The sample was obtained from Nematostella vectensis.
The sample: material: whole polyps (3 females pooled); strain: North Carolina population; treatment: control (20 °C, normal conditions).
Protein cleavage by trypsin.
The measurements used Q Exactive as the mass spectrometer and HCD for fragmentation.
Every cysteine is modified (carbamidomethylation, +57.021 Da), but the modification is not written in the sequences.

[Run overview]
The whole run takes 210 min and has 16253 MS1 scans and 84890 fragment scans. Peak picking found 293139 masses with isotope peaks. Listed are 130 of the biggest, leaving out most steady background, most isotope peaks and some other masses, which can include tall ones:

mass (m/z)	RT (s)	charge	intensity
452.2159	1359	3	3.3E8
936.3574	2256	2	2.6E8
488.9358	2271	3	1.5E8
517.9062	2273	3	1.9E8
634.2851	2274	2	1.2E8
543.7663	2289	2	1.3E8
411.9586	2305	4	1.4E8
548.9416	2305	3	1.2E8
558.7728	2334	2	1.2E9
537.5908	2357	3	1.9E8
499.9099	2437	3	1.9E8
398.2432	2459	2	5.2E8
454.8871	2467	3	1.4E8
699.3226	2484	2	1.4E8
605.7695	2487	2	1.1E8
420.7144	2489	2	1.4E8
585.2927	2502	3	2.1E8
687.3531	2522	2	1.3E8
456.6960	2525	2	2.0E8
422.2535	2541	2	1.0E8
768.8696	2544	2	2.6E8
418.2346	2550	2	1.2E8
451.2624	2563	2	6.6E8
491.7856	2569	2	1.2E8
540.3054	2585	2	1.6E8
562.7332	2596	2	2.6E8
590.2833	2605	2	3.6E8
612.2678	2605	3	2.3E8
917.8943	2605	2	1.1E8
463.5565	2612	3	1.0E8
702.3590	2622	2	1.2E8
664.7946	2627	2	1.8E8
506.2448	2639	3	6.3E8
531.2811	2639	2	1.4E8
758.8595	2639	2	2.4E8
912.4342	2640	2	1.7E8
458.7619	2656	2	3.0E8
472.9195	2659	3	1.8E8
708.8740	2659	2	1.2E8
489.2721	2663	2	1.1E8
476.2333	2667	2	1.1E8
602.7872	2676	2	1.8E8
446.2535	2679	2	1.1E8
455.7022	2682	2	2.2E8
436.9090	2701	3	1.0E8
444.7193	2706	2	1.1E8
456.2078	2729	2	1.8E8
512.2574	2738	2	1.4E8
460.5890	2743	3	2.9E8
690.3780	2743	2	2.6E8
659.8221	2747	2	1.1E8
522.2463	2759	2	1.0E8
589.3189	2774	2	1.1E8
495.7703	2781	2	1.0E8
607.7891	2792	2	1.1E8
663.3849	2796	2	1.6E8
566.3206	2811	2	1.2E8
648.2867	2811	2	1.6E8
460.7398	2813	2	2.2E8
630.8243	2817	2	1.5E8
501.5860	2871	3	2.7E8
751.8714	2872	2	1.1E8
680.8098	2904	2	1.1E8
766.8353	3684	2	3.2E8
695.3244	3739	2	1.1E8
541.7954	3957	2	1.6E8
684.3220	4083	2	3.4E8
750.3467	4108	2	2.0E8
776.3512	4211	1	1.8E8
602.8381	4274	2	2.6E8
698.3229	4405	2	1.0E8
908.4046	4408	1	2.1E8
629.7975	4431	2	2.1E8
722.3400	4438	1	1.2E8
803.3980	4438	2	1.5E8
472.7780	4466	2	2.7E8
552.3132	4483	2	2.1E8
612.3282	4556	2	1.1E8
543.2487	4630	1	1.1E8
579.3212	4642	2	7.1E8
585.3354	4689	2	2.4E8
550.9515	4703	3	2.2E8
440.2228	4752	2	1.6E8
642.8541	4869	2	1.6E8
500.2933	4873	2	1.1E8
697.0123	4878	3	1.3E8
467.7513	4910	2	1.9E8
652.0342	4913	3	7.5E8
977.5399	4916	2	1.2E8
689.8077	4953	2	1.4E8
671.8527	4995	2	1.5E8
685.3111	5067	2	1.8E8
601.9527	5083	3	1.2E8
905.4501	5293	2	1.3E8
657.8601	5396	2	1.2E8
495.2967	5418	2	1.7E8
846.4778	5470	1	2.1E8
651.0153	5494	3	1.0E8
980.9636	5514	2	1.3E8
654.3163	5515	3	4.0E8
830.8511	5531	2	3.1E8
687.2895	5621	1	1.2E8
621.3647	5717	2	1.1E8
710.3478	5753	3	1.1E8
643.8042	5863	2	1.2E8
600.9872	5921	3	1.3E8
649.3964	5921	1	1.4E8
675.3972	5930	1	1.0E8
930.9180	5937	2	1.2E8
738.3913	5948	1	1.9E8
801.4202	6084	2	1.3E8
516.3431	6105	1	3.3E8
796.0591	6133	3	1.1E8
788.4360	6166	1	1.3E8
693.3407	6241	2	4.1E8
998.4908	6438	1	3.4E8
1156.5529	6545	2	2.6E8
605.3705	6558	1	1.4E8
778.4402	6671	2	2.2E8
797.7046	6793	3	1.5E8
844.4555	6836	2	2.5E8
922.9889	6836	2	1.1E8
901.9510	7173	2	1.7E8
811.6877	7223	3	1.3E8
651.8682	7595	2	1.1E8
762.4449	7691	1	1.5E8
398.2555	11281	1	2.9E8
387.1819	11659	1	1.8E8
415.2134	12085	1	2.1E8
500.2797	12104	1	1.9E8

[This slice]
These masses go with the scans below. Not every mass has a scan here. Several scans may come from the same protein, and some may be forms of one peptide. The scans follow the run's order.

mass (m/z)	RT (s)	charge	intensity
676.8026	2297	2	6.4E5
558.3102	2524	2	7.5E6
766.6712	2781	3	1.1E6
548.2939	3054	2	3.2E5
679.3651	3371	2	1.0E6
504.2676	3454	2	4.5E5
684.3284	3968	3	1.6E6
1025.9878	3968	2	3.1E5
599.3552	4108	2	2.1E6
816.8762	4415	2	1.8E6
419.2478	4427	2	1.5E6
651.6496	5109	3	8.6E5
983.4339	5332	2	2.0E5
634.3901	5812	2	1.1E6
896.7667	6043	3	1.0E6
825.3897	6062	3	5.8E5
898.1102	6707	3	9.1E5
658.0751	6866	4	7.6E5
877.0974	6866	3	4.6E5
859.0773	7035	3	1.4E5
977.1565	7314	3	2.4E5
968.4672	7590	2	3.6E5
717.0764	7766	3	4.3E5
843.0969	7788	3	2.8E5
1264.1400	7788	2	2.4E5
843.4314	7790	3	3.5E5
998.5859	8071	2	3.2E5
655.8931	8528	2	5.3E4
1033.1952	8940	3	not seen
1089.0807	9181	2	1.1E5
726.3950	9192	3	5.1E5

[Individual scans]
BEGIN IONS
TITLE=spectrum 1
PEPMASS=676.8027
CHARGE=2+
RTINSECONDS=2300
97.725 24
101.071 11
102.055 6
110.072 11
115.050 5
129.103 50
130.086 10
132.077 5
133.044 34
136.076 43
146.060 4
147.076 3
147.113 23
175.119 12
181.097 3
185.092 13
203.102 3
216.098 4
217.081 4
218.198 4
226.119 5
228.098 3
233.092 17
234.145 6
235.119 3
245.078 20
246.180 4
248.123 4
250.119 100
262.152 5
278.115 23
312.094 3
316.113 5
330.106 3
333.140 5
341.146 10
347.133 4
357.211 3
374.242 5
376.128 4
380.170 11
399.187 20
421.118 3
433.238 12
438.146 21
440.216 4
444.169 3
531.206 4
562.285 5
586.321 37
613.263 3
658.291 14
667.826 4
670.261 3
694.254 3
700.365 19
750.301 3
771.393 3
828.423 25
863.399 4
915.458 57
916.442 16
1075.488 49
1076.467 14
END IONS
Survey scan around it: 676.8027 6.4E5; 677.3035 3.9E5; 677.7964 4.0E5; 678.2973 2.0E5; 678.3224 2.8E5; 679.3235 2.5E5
Proposed peptide: NYCSGANPDQVK - very strong
Source protein: Importin subunit alpha (NEMVEDRAFT_v1g195115, A7T055)
Assignments:
- 101.07: immonium Q
- 129.10: y1-H2O
- 130.09: y1-NH3
- 133.04: immonium C(cam)
- 136.08: immonium Y
- 147.11: y1
- 216.10: SGA internal
- 246.18: y2
- 250.12: a2
- 278.12: b2
- 341.15: PDQ internal
- 357.21: y3-NH3
- 374.24: y3
- 376.13: CSGA internal
- 421.12: b3-NH3
- 438.15: b3
- 440.22: PDQV internal
- 586.32: y5
- 700.37: y6
- 828.42: y8
- 915.46: y9
- 1075.49: y10

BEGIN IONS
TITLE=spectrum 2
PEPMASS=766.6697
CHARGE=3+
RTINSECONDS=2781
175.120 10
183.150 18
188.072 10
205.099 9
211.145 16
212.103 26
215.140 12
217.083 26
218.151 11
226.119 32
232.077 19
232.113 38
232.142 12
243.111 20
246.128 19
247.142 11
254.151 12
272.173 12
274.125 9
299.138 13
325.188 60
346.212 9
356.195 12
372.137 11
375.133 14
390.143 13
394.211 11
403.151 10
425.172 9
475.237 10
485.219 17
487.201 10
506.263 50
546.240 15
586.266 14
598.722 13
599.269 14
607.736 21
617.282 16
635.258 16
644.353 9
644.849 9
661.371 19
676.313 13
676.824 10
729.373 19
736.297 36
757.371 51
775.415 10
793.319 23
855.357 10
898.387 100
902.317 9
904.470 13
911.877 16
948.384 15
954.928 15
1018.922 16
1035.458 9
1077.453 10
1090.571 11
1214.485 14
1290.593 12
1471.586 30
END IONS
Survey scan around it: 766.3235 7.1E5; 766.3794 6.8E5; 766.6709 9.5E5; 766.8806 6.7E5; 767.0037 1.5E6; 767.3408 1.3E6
Proposed peptide: GTACLPINPCHEANQGGCEGR - very strong
Source protein: EGF-like domain-containing protein (NEMVEDRAFT_v1g213913, A7SKZ9)
Assignments:
- 175.12: y1
- 212.10: b3-H2O
- 232.14: y2
- 243.11: QGG internal
- 325.19: PIN internal
- 372.14: b4-H2O
- 390.14: b4
- 485.22: b5-H2O
- 635.26: y6
- 736.30: y13^2+
- 793.32: y14^2+
- 898.39: y16^2+
- 954.93: y17^2+
- 1077.45: y10
- 1471.59: y13

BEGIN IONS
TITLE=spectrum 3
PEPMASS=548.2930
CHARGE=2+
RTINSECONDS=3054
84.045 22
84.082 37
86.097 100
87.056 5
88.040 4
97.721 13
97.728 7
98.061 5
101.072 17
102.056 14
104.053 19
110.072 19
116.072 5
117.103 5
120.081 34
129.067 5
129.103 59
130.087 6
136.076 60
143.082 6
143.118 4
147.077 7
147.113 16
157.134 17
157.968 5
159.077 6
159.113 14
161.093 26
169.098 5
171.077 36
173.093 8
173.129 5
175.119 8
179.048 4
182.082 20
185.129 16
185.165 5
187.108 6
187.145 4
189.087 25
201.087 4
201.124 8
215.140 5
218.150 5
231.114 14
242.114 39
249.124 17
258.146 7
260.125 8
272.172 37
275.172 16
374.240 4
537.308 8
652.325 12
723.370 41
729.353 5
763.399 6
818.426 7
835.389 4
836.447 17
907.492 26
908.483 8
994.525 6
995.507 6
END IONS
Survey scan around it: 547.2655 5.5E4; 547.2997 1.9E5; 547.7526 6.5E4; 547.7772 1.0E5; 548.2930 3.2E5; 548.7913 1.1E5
Proposed peptide: TSALADYVQK - very strong
Source protein: EGF-like domain-containing protein (NEMVEDRAFT_v1g213913, A7SKZ9)
Assignments:
- 84.05: immonium Q-NH3
- 84.08: immonium K-NH3
- 86.10: immonium L/I
- 88.04: immonium D
- 101.07: immonium Q
- 129.10: y1-H2O
- 130.09: y1-NH3
- 136.08: immonium Y
- 147.11: y1
- 157.13: AL-CO internal
- 159.08: SA internal
- 161.09: a2
- 171.08: b2-H2O
- 185.13: AL internal
- 189.09: b2
- 242.11: b3-H2O
- 258.15: y2-NH3
- 260.13: b3
- 275.17: y2
- 374.24: y3
- 537.31: y4
- 652.33: y5
- 723.37: y6
- 836.45: y7
- 907.49: y8
- 994.53: y9

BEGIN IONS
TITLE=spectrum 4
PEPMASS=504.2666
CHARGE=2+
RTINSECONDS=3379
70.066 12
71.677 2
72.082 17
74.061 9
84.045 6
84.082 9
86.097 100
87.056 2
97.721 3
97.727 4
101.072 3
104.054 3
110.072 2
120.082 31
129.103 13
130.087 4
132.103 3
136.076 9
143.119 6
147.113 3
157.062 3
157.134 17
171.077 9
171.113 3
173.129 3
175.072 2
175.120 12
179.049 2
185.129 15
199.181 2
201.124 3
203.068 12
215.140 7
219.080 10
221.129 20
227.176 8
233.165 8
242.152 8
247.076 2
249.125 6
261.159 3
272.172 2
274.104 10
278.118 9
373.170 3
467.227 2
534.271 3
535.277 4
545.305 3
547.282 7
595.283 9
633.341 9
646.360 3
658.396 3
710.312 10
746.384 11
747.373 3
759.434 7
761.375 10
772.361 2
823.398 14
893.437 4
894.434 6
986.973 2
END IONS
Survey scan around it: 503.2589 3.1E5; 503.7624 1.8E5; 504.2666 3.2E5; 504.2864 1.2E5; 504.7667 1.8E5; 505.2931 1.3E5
Proposed peptide: LAIDQYER - very strong
Source protein: EGF-like domain-containing protein (NEMVEDRAFT_v1g213913, A7SKZ9)
Assignments:
- 84.05: immonium E-H2O
- 86.10: immonium L/I
- 101.07: immonium Q
- 136.08: immonium Y
- 157.13: a2
- 175.12: y1
- 185.13: b2
- 467.23: y3
- 595.28: y4
- 710.31: y5
- 823.40: y6
- 894.43: y7

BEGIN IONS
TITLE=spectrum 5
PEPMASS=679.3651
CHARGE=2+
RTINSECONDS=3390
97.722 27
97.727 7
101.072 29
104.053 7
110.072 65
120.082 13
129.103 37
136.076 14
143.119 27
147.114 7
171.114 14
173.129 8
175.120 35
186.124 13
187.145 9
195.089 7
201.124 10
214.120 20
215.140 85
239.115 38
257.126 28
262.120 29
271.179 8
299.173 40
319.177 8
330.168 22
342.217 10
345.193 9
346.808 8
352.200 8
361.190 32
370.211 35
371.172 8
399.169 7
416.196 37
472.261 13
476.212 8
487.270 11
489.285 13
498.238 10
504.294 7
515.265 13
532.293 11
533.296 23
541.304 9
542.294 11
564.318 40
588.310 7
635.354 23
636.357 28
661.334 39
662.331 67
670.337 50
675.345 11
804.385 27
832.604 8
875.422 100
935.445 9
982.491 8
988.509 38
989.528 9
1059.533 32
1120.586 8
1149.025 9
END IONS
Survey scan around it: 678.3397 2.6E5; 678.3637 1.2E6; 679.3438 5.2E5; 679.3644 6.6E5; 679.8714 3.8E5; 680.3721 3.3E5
Proposed peptide: IGQAIAESENLGR - very strong
Source protein: EGF-like domain-containing protein (NEMVEDRAFT_v1g213913, A7SKZ9)
Assignments:
- 101.07: immonium Q
- 143.12: a2
- 171.11: b2
- 175.12: y1
- 257.13: GQA internal
- 271.18: a3
- 299.17: b3
- 342.22: a4
- 352.20: b4-H2O
- 370.21: b4
- 588.31: y5
- 675.35: y6
- 804.39: y7
- 875.42: y8
- 988.51: y9
- 1059.53: y10

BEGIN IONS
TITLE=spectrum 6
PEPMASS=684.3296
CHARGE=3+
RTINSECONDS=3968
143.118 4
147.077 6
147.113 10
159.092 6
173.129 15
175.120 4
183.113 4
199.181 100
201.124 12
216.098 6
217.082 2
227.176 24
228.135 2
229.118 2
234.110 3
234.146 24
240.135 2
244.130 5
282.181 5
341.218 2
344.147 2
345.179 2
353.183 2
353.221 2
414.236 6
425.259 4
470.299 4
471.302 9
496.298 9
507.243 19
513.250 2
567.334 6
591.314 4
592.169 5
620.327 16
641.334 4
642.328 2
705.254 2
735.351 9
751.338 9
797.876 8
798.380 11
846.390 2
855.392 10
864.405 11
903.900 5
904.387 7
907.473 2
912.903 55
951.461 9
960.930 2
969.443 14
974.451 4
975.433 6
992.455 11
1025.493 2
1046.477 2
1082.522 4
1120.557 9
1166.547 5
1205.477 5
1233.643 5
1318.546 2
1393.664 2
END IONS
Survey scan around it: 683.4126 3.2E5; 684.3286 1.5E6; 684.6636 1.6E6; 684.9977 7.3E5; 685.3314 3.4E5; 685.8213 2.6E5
Proposed peptide: LLDDSNCLKQEDIGSESK - very strong
Source protein: EGF-like domain-containing protein (NEMVEDRAFT_v1g213913, A7SKZ9)
Assignments:
- 147.11: y1
- 199.18: a2
- 201.12: LD-CO internal
- 217.08: SE internal
- 227.18: b2
- 229.12: LD internal
- 234.15: y2
- 344.15: LDD internal
- 345.18: y3-H2O
- 507.24: y5
- 620.33: y6
- 735.35: y7
- 797.88: y14^2+
- 798.38: y14^2+ 13C
- 846.39: y8-H2O
- 855.39: y15^2+
- 864.41: y8
- 903.90: y16-H2O^2+
- 904.39: y16-NH3^2+
- 912.90: y16^2+
- 960.93: y17-NH3^2+
- 969.44: y17^2+
- 974.45: y9-H2O
- 975.43: y9-NH3
- 992.46: y9
- 1120.56: y10
- 1233.64: y11
- 1393.66: y12

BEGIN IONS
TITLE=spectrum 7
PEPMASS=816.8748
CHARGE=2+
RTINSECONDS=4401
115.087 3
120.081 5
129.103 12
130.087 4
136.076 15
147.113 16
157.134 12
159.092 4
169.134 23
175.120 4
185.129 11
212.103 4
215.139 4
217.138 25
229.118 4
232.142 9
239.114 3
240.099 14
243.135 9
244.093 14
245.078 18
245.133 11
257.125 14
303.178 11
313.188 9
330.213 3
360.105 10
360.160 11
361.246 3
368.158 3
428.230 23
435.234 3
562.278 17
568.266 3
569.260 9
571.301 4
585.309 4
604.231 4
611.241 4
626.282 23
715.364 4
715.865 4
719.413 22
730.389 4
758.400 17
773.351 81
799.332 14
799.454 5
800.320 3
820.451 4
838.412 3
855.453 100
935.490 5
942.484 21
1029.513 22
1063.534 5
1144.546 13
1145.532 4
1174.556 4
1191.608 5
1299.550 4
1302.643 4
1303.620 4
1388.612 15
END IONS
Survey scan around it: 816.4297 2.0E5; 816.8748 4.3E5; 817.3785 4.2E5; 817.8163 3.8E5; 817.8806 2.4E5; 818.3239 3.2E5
Proposed peptide: LMDEDSSPPVCVAGR - very strong
Source protein: EGF-like domain-containing protein (NEMVEDRAFT_v1g213913, A7SKZ9)
Assignments:
- 175.12: y1
- 217.14: a2
- 232.14: y2
- 245.08: DE internal
- 245.13: b2
- 303.18: y3
- 360.11: DED internal
- 360.16: b3
- 428.23: y8^2+
- 562.28: y5
- 604.23: b5
- 758.40: y7
- 855.45: y8
- 942.48: y9
- 1029.51: y10
- 1144.55: y11
- 1388.61: y13

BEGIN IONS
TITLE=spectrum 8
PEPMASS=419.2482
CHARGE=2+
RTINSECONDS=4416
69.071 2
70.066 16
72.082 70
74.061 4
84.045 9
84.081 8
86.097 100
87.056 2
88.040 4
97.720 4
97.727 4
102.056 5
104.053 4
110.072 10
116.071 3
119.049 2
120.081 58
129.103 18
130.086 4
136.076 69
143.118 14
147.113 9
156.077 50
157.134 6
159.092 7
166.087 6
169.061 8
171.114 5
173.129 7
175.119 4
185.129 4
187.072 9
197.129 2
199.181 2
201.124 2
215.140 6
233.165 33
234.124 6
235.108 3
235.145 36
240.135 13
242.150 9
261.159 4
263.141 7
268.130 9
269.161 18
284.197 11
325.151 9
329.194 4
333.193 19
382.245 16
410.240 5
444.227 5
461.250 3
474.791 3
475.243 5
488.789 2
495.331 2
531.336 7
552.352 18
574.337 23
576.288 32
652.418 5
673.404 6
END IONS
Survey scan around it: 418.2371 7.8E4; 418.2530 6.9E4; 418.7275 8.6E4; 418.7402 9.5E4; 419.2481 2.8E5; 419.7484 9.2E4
Proposed peptide: EGVGIIIH - very strong
Source protein: EGF-like domain-containing protein (NEMVEDRAFT_v1g213913, A7SKZ9)
Assignments:
- 72.08: immonium V
- 84.05: immonium E-H2O
- 86.10: immonium L/I
- 102.06: a1
- 110.07: immonium H
- 156.08: y1
- 169.06: b2-H2O
- 187.07: b2
- 268.13: b3-H2O
- 269.16: y2
- 284.20: GII internal
- 325.15: b4-H2O
- 382.25: y3
- 410.24: precursor-H2O^2+
- 495.33: y4
- 552.35: y5

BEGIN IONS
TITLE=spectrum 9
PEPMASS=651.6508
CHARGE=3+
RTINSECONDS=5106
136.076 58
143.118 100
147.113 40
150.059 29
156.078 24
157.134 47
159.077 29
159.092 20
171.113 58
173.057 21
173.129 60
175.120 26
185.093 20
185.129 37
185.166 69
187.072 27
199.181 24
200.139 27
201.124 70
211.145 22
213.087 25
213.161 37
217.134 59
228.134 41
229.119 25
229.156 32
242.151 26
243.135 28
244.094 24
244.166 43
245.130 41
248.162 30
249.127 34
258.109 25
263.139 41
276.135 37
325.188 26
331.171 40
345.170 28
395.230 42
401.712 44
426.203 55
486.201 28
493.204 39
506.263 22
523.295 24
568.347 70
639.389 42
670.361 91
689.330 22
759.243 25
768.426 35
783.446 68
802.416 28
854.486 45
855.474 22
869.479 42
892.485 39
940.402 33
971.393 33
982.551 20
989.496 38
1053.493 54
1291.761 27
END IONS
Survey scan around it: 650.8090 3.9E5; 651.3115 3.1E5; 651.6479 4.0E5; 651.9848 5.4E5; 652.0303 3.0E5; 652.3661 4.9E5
Proposed peptide: LVSHDCSGDQALFQFTK - very strong
Source protein: EGF-like domain-containing protein (NEMVEDRAFT_v1g213913, A7SKZ9)
Assignments:
- 147.11: y1
- 185.17: a2
- 213.16: b2
- 248.16: y2
- 395.23: y3
- 486.20: b9^2+
- 506.26: y4-NH3
- 523.30: y4
- 670.36: y5
- 783.45: y6
- 854.49: y7
- 971.39: b9
- 982.55: y8
Apparently also in the isolation window: VAPEEHPVLLTEAPLNPK (3+, m/z 652.03): b2 171.11, y2 244.17, y5 568.35, y6 639.39, y7 768.43, y8 869.48, y12 1291.76

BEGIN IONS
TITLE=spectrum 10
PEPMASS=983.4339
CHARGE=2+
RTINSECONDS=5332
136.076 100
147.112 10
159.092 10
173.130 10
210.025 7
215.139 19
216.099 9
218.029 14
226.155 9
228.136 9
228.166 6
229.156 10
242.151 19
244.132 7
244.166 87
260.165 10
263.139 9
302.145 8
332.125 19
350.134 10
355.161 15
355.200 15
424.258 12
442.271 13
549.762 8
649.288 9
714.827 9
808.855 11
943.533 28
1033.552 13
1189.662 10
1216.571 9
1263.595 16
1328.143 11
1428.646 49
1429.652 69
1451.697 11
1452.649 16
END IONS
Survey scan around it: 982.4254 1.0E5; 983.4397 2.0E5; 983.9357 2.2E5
Proposed peptide: DSFYGMCCPEKFPTPK isolated at M+2 - strong
Source protein: EGF-like domain-containing protein (NEMVEDRAFT_v1g213913, A7SKZ9)
Assignments:
- 136.08: immonium Y
- 147.11: y1
- 226.16: y2-H2O
- 244.17: y2
- 332.13: b3-H2O
- 350.13: b3
- 355.20: PEK internal
- 424.26: y4-H2O
- 442.27: y4
- 943.53: y8
- 1263.60: y10

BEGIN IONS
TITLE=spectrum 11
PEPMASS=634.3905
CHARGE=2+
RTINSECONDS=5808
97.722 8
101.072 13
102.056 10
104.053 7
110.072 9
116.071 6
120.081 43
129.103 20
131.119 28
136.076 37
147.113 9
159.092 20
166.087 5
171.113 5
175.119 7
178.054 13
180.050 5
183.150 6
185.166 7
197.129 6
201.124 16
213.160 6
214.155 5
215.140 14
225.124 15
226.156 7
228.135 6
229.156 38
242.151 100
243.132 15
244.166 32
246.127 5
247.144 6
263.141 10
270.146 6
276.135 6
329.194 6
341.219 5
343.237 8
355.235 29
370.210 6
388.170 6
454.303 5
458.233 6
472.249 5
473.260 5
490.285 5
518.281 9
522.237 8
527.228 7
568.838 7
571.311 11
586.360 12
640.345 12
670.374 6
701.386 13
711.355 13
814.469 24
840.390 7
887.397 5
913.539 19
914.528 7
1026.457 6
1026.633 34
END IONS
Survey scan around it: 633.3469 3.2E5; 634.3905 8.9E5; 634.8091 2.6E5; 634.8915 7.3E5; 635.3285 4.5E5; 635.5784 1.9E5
Proposed peptide: IQLVLDSGVVPK - very strong
Source protein: Importin subunit alpha (NEMVEDRAFT_v1g195115, A7T055)
Assignments:
- 101.07: immonium Q
- 129.10: y1-H2O
- 147.11: y1
- 214.16: a2
- 225.12: b2-NH3
- 226.16: y2-H2O
- 242.15: b2
- 244.17: y2
- 341.22: QLV internal
- 343.24: y3
- 355.24: b3
- 454.30: b4
- 568.84: y11-H2O^2+
- 586.36: y6
- 701.39: y7
- 814.47: y8
- 913.54: y9

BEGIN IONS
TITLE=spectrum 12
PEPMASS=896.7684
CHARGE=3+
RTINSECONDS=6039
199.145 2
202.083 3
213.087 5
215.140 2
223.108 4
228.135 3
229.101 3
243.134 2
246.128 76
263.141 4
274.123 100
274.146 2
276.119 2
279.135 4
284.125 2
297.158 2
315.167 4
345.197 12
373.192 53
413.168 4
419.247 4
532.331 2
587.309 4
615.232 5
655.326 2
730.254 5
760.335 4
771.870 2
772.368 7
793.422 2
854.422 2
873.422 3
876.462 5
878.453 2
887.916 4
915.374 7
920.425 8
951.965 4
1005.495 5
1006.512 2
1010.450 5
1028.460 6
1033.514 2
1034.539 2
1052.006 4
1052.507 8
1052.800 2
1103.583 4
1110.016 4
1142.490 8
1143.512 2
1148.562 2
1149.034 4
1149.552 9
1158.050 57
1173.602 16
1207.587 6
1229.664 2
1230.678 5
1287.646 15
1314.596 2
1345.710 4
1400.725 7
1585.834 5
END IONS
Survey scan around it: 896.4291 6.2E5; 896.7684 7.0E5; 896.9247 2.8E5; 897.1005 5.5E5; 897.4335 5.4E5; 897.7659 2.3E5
Proposed peptide: CLVPDAESDDGKINPAENTELMLR isolated at M+1 - very strong
Source protein: EGF-like domain-containing protein (NEMVEDRAFT_v1g213913, A7SKZ9)
Assignments:
- 213.09: PD internal
- 215.14: EL-CO internal
- 228.14: IN internal
- 243.13: EL internal
- 246.13: a2
- 274.12: b2
- 284.13: PDA internal
- 345.20: a3
- 373.19: b3
- 413.17: PDAE internal
- 419.25: y3
- 532.33: y4
- 587.31: y10^2+
- 615.23: PDAESD internal
- 772.37: y21^3+
- 793.42: y14^2+
- 876.46: y7
- 951.97: y17^2+
- 1005.50: y8
- 1052.01: y19^2+
- 1052.51: y19^2+ 13C
- 1149.03: y21-H2O^2+
- 1149.55: y21-NH3^2+
- 1158.05: y21^2+
- 1173.60: y10
- 1207.59: y22^2+
- 1287.65: y11
- 1400.73: y12
- 1585.83: y14

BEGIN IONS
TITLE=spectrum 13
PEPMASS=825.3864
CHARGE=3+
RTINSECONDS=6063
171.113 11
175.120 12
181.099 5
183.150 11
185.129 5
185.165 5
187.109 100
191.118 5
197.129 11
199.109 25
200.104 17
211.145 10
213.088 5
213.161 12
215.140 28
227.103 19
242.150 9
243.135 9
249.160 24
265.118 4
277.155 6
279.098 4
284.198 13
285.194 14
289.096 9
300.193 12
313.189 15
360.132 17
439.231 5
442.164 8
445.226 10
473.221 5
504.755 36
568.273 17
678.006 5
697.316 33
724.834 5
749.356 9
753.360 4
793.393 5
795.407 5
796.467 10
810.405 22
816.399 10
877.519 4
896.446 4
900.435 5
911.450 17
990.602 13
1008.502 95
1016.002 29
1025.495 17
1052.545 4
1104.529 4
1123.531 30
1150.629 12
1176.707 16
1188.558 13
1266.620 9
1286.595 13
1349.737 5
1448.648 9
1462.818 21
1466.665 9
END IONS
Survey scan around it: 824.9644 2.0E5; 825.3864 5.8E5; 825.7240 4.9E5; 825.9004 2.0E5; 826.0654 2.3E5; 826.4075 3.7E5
Proposed peptide: YLKNEFTEYYDPTLEETYR - strong
Source protein: Small monomeric GTPase (NEMVEDRAFT_v1g240618, A7RTS1)
Assignments:
- 175.12: y1
- 249.16: a2
- 277.16: b2
- 439.23: y3
- 442.16: YYD internal
- 504.76: y8^2+
- 568.27: y4
- 697.32: y5
- 795.41: b6
- 810.41: y6
- 896.45: b7
- 911.45: y7
- 1008.50: y8
- 1025.50: b8
- 1123.53: y9
- 1188.56: b9
- 1286.60: y10
- 1448.65: b11-H2O
- 1466.67: b11

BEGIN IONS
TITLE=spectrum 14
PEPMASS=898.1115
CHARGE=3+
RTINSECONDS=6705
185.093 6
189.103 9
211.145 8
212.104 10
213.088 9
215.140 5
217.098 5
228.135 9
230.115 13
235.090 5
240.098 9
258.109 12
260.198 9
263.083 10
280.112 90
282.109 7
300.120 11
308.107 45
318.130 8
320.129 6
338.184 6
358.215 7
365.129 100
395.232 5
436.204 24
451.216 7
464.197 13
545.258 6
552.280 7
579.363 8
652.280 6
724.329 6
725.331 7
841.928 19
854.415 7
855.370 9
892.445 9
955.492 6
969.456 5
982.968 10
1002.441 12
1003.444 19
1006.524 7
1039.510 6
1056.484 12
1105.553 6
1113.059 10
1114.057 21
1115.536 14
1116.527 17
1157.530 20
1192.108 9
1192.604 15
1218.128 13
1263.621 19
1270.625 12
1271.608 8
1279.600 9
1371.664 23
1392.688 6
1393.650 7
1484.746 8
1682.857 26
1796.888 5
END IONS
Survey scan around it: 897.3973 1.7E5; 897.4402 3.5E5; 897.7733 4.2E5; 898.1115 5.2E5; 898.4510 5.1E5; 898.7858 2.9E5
Proposed peptide: CFGVTDTLNPTLTLTSDCDKLYR isolated at M+2 - very strong
Source protein: EGF-like domain-containing protein (NEMVEDRAFT_v1g213913, A7SKZ9)
Assignments:
- 212.10: NP internal
- 215.14: TL internal
- 228.14: LN internal
- 280.11: a2
- 300.12: TDT-H2O internal
- 308.11: b2
- 318.13: TDT internal
- 338.18: y2
- 365.13: b3
- 436.20: a4
- 464.20: b4
- 579.36: y4
- 841.93: y14^2+
- 854.42: y6
- 955.49: y16^2+
- 969.46: y7
- 1056.48: y8
- 1114.06: y19^2+
- 1157.53: y9
- 1192.11: y21^2+
- 1192.60: y21^2+ 13C
- 1270.63: y10
- 1371.66: y11
- 1484.75: y12
- 1682.86: y14
- 1796.89: y15

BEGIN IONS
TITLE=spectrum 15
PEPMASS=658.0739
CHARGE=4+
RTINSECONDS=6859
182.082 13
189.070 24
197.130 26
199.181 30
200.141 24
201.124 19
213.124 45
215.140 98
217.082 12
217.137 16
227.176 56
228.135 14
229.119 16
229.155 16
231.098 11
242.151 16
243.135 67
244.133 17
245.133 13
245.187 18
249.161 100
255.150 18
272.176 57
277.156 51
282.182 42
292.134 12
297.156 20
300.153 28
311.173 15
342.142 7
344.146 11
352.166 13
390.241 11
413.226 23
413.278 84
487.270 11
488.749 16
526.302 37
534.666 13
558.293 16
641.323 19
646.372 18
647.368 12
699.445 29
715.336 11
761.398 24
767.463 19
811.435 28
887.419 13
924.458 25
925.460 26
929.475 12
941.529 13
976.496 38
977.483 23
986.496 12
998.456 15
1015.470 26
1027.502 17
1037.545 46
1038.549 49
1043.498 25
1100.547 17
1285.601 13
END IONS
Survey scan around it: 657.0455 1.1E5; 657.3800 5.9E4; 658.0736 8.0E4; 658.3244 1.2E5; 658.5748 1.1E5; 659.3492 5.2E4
Proposed peptide: IEGMLDDTLDKIEESEGIDHLEK - strong
Source protein: Importin subunit alpha (NEMVEDRAFT_v1g195115, A7T055)
Assignments:
- 215.14: a2
- 243.14: b2
- 300.15: b3
- 344.15: LDD internal
- 526.30: y4
- 641.32: y5
- 811.44: y7
- 977.48: y17-NH3^2+
- 1027.50: y9
- 1043.50: y18^2+
- 1285.60: y11
Apparently also in the isolation window: YILYDLNFPR (2+, m/z 657.35): b2 277.16, b3 390.24, y5 646.37, y6 761.40, y7 924.46, y8 1037.55

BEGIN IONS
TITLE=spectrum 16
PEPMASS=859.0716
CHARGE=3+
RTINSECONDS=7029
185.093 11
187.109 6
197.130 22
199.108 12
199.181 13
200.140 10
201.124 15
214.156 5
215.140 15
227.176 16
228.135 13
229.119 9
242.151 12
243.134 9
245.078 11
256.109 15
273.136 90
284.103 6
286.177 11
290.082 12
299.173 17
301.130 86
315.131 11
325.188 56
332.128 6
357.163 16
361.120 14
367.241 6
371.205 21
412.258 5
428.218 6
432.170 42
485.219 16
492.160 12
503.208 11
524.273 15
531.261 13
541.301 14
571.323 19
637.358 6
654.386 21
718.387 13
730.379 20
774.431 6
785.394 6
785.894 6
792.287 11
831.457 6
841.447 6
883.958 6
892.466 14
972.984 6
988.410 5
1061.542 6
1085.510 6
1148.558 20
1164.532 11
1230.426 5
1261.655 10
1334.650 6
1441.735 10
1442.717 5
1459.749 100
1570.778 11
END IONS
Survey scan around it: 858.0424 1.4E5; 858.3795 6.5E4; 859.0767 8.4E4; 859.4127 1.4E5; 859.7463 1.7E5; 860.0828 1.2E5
Proposed peptide: NWMAECPVQPTLSDDLFSLHSK - very strong
Source protein: EGF-like domain-containing protein (NEMVEDRAFT_v1g213913, A7SKZ9)
Assignments:
- 197.13: PV internal
- 199.11: PT internal
- 200.14: VQ-CO internal
- 201.12: LS internal
- 215.14: TL internal
- 228.14: VQ internal
- 229.12: DL internal
- 273.14: a2
- 284.10: b2-NH3
- 290.08: EC internal
- 301.13: b2
- 325.19: PVQ internal
- 332.13: MAE internal
- 357.16: CPV internal
- 361.12: AEC internal
- 371.21: y3
- 432.17: b3
- 485.22: CPVQ internal
- 492.16: MAEC internal
- 503.21: b4
- 531.26: y9^2+
- 571.32: y5
- 718.39: y6
- 730.38: y13^2+
- 785.39: y14-H2O^2+
- 785.89: y14-NH3^2+
- 792.29: b6
- 831.46: y7
- 883.96: y16-NH3^2+
- 892.47: y16^2+
- 988.41: b8
- 1061.54: y9
- 1148.56: y10
- 1261.66: y11
- 1441.74: y13-H2O
- 1442.72: y13-NH3
- 1459.75: y13
- 1570.78: y14-NH3

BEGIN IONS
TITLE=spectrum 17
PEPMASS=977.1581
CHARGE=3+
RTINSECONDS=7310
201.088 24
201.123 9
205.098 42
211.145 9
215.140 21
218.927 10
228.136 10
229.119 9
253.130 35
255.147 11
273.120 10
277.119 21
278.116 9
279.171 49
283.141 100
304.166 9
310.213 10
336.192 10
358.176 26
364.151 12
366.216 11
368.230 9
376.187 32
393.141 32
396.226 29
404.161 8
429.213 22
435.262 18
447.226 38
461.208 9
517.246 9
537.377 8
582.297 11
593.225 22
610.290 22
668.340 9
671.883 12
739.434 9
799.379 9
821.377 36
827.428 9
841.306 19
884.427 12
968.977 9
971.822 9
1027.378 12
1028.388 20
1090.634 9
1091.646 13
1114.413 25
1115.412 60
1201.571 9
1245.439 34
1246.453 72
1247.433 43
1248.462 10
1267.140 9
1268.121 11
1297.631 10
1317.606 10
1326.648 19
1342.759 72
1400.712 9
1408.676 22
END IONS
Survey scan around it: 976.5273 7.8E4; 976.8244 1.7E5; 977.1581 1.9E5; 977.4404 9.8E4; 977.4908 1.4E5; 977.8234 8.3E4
Proposed peptide: none found

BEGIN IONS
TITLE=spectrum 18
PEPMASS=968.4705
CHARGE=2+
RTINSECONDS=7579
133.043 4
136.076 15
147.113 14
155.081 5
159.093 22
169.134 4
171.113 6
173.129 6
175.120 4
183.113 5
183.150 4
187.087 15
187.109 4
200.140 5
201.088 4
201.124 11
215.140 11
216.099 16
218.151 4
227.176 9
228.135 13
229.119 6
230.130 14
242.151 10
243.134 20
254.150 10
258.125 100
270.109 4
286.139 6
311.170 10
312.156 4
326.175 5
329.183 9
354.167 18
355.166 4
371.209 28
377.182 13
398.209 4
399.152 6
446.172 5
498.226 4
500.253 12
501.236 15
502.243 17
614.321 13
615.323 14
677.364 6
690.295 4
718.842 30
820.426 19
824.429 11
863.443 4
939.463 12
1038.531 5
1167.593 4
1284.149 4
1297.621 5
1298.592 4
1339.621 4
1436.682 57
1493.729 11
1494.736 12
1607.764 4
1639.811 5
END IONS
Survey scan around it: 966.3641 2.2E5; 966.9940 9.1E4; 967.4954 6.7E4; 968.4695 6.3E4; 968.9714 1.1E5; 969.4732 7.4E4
Proposed peptide: AWLEPGDEVDFSMAGLAK - very strong
Source protein: Ku domain-containing protein (NEMVEDRAFT_v1g245417, A7SI21)
Assignments:
- 147.11: y1
- 155.08: PG internal
- 159.09: immonium W
- 171.11: GL internal
- 200.14: y2-H2O
- 201.12: y2-NH3
- 215.14: LE-CO internal
- 218.15: y2
- 229.12: EV internal
- 230.13: a2
- 242.15: AGL internal
- 243.13: LE internal
- 258.13: b2
- 270.11: PGD internal
- 371.21: b3
- 399.15: EPGD internal
- 500.25: b4
- 677.36: y7
- 718.84: y14^2+
- 824.43: y8
- 939.46: y9
- 1038.53: y10
- 1339.62: y13
- 1436.68: y14

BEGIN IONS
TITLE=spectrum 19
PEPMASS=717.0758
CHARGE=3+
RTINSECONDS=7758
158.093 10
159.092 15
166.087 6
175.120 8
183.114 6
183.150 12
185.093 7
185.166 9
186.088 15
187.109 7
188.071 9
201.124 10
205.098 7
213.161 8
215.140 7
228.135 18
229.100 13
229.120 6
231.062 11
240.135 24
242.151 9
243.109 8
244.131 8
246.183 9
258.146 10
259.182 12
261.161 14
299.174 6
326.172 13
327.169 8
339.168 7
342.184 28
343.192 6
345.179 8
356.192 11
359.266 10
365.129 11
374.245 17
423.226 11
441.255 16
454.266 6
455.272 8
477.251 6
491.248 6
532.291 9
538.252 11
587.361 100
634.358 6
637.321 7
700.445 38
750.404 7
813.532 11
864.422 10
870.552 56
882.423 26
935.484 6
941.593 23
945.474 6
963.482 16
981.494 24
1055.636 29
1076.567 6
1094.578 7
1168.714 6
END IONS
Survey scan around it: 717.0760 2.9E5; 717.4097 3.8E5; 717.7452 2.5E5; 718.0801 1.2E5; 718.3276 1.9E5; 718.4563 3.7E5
Proposed peptide: EKSPPIDDVINAGLIPMLVK - very strong
Source protein: Importin subunit alpha (NEMVEDRAFT_v1g195115, A7T055)
Assignments:
- 158.09: NA-CO internal
- 185.09: SP internal
- 185.17: VI-CO internal
- 186.09: NA internal
- 201.12: ID-CO internal
- 213.16: VI internal
- 228.14: IN internal
- 229.10: PM internal
- 229.12: ID internal
- 231.06: DD internal
- 240.14: b2-H2O
- 242.15: AGL internal
- 243.11: NAG internal
- 246.18: y2
- 258.15: b2
- 299.17: INA internal
- 326.17: PID internal
- 327.17: b3-H2O
- 342.18: IPM internal
- 345.18: b3
- 356.19: INAG internal
- 359.27: y3
- 423.23: PPID internal
- 441.26: PMLV internal
- 455.27: LIPM internal
- 491.25: b9^2+
- 538.25: PPIDD internal
- 587.36: y5
- 634.36: b6-H2O
- 637.32: PPIDDV internal
- 700.45: y6
- 813.53: y7
- 864.42: b8-H2O
- 870.55: y8
- 882.42: b8
- 941.59: y9
- 963.48: b9-H2O
- 981.49: b9
- 1055.64: y10
- 1076.57: b10-H2O
- 1094.58: b10
- 1168.71: y11

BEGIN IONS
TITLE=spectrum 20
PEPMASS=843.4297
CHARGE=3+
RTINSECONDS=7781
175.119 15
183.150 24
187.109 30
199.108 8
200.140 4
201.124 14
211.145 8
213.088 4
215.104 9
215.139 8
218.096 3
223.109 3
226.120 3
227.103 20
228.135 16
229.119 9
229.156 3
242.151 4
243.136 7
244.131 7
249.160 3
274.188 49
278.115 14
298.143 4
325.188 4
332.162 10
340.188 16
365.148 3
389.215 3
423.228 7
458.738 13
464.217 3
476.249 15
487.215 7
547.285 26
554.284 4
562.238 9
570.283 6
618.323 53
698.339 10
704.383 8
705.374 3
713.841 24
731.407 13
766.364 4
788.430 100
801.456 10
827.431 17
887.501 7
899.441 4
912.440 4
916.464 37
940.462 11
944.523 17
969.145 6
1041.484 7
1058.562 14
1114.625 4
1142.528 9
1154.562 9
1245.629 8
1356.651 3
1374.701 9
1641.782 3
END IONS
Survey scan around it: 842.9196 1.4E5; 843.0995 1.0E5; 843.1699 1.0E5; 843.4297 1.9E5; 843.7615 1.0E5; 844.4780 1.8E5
Proposed peptide: DVPELTEQEISDLNGVGIAASDVR isolated at M+1 - very strong
Source protein: EGF-like domain-containing protein (NEMVEDRAFT_v1g213913, A7SKZ9)
Assignments:
- 175.12: y1
- 187.11: a2
- 199.11: PE-CO internal
- 200.14: LN-CO internal
- 201.12: IS internal
- 215.10: b2
- 215.14: LT internal
- 227.10: PE internal
- 228.14: LN internal
- 229.12: DL internal
- 242.15: GIA internal
- 243.14: EL internal
- 274.19: y2
- 340.19: PEL internal
- 389.22: y3
- 476.25: y4
- 547.29: y5
- 554.28: b5
- 570.28: PELTE internal
- 618.32: y6
- 698.34: PELTEQ internal
- 731.41: y7
- 766.36: b7-H2O
- 788.43: y8
- 887.50: y9
- 912.44: b8
- 944.52: y10
- 1041.48: b9
- 1058.56: y11
- 1154.56: b10

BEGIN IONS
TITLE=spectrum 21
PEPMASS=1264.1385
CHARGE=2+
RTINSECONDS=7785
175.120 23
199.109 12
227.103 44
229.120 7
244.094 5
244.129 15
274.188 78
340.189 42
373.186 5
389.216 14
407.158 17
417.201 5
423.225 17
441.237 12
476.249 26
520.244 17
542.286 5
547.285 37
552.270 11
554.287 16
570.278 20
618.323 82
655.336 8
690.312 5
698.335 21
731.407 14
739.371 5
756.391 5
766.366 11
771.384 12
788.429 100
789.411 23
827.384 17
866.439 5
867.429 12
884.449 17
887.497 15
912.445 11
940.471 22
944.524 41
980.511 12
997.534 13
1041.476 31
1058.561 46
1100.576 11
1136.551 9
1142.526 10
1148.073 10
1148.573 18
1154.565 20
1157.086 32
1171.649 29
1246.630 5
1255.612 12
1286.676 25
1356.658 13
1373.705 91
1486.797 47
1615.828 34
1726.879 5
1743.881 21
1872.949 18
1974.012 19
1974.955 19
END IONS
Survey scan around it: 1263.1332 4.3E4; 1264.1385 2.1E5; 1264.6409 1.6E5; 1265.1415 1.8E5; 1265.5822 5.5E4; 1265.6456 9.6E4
Proposed peptide: DVPELTEQEISDLNGVGIAASDVR - very strong
Source protein: EGF-like domain-containing protein (NEMVEDRAFT_v1g213913, A7SKZ9)
Assignments:
- 175.12: y1
- 199.11: PE-CO internal
- 227.10: PE internal
- 229.12: DL internal
- 274.19: y2
- 340.19: PEL internal
- 389.22: y3
- 441.24: PELT internal
- 476.25: y4
- 547.29: y5
- 554.29: b5
- 570.28: PELTE internal
- 618.32: y6
- 655.34: b6
- 698.34: PELTEQ internal
- 731.41: y7
- 766.37: b7-H2O
- 788.43: y8
- 887.50: y9
- 912.45: b8
- 944.52: y10
- 1041.48: b9
- 1058.56: y11
- 1136.55: b10-H2O
- 1148.07: y22-H2O^2+
- 1148.57: y22-NH3^2+
- 1154.57: b10
- 1157.09: y22^2+
- 1171.65: y12
- 1255.61: precursor-NH3^2+
- 1286.68: y13
- 1373.71: y14
- 1486.80: y15
- 1615.83: y16
- 1726.88: y17-NH3
- 1743.88: y17
- 1872.95: y18

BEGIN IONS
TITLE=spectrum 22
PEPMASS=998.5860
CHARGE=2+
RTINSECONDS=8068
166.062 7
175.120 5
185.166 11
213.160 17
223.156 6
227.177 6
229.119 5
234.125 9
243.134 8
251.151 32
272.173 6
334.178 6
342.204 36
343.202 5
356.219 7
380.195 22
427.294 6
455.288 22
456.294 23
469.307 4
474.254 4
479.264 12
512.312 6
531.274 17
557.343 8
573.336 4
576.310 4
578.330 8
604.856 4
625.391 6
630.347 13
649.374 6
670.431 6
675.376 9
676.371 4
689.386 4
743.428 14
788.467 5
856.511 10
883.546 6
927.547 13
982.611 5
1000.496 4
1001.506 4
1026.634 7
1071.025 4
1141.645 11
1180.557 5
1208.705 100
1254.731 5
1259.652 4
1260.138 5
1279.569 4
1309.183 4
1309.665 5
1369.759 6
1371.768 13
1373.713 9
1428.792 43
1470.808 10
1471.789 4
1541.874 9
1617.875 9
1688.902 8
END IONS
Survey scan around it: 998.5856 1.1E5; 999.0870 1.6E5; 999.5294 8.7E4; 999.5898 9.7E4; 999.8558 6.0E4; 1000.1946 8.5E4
Proposed peptide: LVELLGYPEVNVLTPALR - very strong
Source protein: Importin subunit alpha (NEMVEDRAFT_v1g195115, A7T055)
Assignments:
- 175.12: y1
- 185.17: a2
- 213.16: b2
- 227.18: LL internal
- 229.12: VE internal
- 243.13: EL internal
- 334.18: LGY internal
- 342.20: b3
- 356.22: ELL internal
- 427.29: a4
- 455.29: b4
- 456.29: y4
- 557.34: y5
- 604.86: y11^2+
- 625.39: b6
- 670.43: y6
- 883.55: y8
- 982.61: y9
- 1208.71: y11
- 1371.77: y12
- 1428.79: y13
- 1541.87: y14

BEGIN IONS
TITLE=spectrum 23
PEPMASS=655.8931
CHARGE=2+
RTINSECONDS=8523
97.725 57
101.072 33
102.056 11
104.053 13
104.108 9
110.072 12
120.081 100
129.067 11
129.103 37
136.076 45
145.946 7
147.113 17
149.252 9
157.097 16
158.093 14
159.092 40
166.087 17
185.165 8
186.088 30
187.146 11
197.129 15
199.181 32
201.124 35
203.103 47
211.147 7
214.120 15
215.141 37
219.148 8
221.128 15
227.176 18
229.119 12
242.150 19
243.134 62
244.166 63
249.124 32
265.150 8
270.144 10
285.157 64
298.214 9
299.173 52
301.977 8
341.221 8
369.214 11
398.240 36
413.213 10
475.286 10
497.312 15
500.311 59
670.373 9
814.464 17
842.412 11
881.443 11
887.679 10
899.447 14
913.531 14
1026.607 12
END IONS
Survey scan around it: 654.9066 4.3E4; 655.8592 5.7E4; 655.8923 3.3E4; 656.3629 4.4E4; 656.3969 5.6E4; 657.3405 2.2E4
Against scan 11, this peptide measures about 43.01 Da heavier. The peaks in common include that scan's y1, y2, y8 and y9. Shifted by that mass: scan 11's b2 to 285.16, b3 to 398.24, b4 to 497.31.
Proposed peptide: (+43.01)-IQLVLDSGVVPK - strong
Source protein: Importin subunit alpha (NEMVEDRAFT_v1g195115, A7T055)
Assignments:
- 101.07: immonium Q
- 129.10: a1
- 147.11: y1
- 157.10: b1
- 244.17: y2
- 285.16: b2
- 341.22: QLV internal
- 398.24: b3
- 497.31: b4
- 814.46: y8
- 913.53: y9
- 1026.61: y10

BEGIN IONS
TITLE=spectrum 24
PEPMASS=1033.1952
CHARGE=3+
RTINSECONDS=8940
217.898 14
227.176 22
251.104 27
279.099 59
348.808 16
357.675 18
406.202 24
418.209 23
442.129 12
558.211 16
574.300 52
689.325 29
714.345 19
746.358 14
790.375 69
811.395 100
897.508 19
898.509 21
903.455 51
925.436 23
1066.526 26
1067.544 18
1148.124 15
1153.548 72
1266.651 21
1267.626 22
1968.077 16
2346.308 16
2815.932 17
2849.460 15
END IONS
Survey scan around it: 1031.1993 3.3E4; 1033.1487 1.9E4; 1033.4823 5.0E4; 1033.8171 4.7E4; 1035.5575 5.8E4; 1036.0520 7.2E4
Proposed peptide: LILSDDKEVLADTCWALSYLTDGVNER isolated at M+1 - strong
Source protein: Importin subunit alpha (NEMVEDRAFT_v1g195115, A7T055)
Assignments:
- 227.18: b2
- 251.10: SY internal
- 418.21: y3
- 574.30: y5
- 689.33: y6
- 790.38: y7
- 903.46: y8
- 1066.53: y9
- 1153.55: y10
- 1266.65: y11

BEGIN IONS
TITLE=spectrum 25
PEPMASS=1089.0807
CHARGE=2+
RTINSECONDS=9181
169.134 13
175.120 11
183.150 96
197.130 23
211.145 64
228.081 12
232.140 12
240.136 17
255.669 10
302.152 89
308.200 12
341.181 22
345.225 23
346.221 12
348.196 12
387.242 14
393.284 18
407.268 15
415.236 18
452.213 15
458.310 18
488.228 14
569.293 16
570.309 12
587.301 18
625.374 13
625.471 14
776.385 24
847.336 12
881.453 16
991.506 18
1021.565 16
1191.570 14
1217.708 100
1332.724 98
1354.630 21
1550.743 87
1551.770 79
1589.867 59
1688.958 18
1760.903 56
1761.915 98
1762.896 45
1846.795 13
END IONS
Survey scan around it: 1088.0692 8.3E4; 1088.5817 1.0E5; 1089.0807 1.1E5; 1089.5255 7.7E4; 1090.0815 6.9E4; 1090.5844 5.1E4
Proposed peptide: GTVTEVGTVDPVSDFLTIIGR isolated at M+1 - strong
Source protein: Ku domain-containing protein (NEMVEDRAFT_v1g245417, A7SI21)
Assignments:
- 175.12: y1
- 232.14: y2
- 240.14: b3-H2O
- 341.18: b4-H2O
- 345.23: y3
- 458.31: y4
- 488.23: b5
- 569.29: b6-H2O
- 587.30: b6
- 1021.57: y9
- 1217.71: y11
- 1332.72: y12
- 1589.87: y15

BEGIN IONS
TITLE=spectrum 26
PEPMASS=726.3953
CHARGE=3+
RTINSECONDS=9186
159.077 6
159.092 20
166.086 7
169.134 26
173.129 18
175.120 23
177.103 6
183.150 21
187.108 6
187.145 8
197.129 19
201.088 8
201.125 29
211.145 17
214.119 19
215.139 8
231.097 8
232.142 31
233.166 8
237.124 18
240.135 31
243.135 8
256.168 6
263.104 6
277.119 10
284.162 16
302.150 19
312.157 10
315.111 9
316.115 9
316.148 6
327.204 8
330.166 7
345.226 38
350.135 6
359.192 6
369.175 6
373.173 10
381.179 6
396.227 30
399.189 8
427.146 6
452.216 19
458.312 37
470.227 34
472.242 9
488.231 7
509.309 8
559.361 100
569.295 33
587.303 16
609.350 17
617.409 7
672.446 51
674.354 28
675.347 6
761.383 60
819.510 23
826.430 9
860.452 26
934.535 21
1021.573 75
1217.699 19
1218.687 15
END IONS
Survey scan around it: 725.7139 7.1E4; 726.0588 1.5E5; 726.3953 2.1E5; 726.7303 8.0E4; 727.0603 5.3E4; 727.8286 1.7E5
Proposed peptide: GTVTEVGTVDPVSDFLTIIGR isolated at M+1 - very strong
Source protein: Ku domain-containing protein (NEMVEDRAFT_v1g245417, A7SI21)
Assignments:
- 159.08: b2
- 169.13: PV-CO internal
- 173.13: TV-CO internal
- 175.12: y1
- 187.11: VS internal
- 187.15: LT-CO internal
- 197.13: PV internal
- 201.13: TV internal
- 215.14: LT internal
- 231.10: TE internal
- 232.14: y2
- 240.14: b3-H2O
- 263.10: DF internal
- 284.16: PVS internal
- 312.16: VDP internal
- 330.17: VTE internal
- 345.23: y3
- 350.14: SDF internal
- 359.19: b4
- 373.17: GTVD internal
- 399.19: DPVS internal
- 458.31: y4
- 470.23: b5-H2O
- 488.23: b5
- 559.36: y5
- 569.30: b6-H2O
- 587.30: b6
- 609.35: y11^2+
- 672.45: y6
- 819.51: y7
- 826.43: b9-H2O
- 934.54: y8
- 1021.57: y9
- 1217.70: y11

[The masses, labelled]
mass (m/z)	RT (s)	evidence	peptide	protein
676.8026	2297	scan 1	NYCSGANPDQVK	Importin subunit alpha (A7T055)
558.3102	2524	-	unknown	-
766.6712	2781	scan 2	GTACLPINPCHEANQGGCEGR	EGF-like domain-containing protein (A7SKZ9)
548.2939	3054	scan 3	TSALADYVQK	EGF-like domain-containing protein (A7SKZ9)
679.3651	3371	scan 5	IGQAIAESENLGR	EGF-like domain-containing protein (A7SKZ9)
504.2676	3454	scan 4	LAIDQYER	EGF-like domain-containing protein (A7SKZ9)
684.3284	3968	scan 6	LLDDSNCLKQEDIGSESK	EGF-like domain-containing protein (A7SKZ9)
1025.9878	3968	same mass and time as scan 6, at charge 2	LLDDSNCLKQEDIGSESK	EGF-like domain-containing protein (A7SKZ9)
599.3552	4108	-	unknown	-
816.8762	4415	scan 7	LMDEDSSPPVCVAGR	EGF-like domain-containing protein (A7SKZ9)
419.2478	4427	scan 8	EGVGIIIH	EGF-like domain-containing protein (A7SKZ9)
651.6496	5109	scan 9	LVSHDCSGDQALFQFTK	EGF-like domain-containing protein (A7SKZ9)
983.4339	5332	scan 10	DSFYGMCCPEKFPTPK isolated at M+2	EGF-like domain-containing protein (A7SKZ9)
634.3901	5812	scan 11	IQLVLDSGVVPK	Importin subunit alpha (A7T055)
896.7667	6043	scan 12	CLVPDAESDDGKINPAENTELMLR isolated at M+1	EGF-like domain-containing protein (A7SKZ9)
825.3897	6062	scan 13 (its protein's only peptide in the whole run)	YLKNEFTEYYDPTLEETYR	Small monomeric GTPase (A7RTS1) (rests on one peptide)
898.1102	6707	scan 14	CFGVTDTLNPTLTLTSDCDKLYR isolated at M+2	EGF-like domain-containing protein (A7SKZ9)
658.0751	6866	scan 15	IEGMLDDTLDKIEESEGIDHLEK	Importin subunit alpha (A7T055)
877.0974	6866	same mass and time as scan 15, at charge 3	IEGMLDDTLDKIEESEGIDHLEK	Importin subunit alpha (A7T055)
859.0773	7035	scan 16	NWMAECPVQPTLSDDLFSLHSK	EGF-like domain-containing protein (A7SKZ9)
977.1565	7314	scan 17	unknown	-
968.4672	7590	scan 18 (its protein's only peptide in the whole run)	AWLEPGDEVDFSMAGLAK	Ku domain-containing protein (A7SI21) (rests on one peptide)
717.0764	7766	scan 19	EKSPPIDDVINAGLIPMLVK	Importin subunit alpha (A7T055)
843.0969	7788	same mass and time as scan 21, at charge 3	DVPELTEQEISDLNGVGIAASDVR	EGF-like domain-containing protein (A7SKZ9)
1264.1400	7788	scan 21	DVPELTEQEISDLNGVGIAASDVR	EGF-like domain-containing protein (A7SKZ9)
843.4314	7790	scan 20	DVPELTEQEISDLNGVGIAASDVR isolated at M+1	EGF-like domain-containing protein (A7SKZ9)
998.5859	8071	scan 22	LVELLGYPEVNVLTPALR	Importin subunit alpha (A7T055)
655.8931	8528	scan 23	(+43.01)-IQLVLDSGVVPK	Importin subunit alpha (A7T055)
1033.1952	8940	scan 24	LILSDDKEVLADTCWALSYLTDGVNER isolated at M+1	Importin subunit alpha (A7T055)
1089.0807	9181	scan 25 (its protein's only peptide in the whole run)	GTVTEVGTVDPVSDFLTIIGR isolated at M+1	Ku domain-containing protein (A7SI21) (rests on one peptide)
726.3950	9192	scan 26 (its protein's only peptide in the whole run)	GTVTEVGTVDPVSDFLTIIGR isolated at M+1	Ku domain-containing protein (A7SI21) (rests on one peptide)

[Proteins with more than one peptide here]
- Scans 1, 11, 15, 19, 22, 23 and 24: 6 peptides of Importin subunit alpha (NEMVEDRAFT_v1g195115, A7T055). These scans cover residues 101-120, 249-305, 393-404 and 444-466 of its 524 residues.
- Scans 2, 3, 4, 5, 6, 7, 8, 9, 10, 12, 14, 16, 20 and 21: 13 peptides of EGF-like domain-containing protein (NEMVEDRAFT_v1g213913, A7SKZ9). These scans cover residues 99-121, 128-142, 291-306, 311-318, 354-388, 400-423, 582-602, 669-678, 860-883, 917-924, 1173-1185 and 1219-1240 of its 1502 residues.
- Scans 18, 25 and 26: 2 peptides of Ku domain-containing protein (NEMVEDRAFT_v1g245417, A7SI21). These scans cover residues 373-411 of its 483 residues.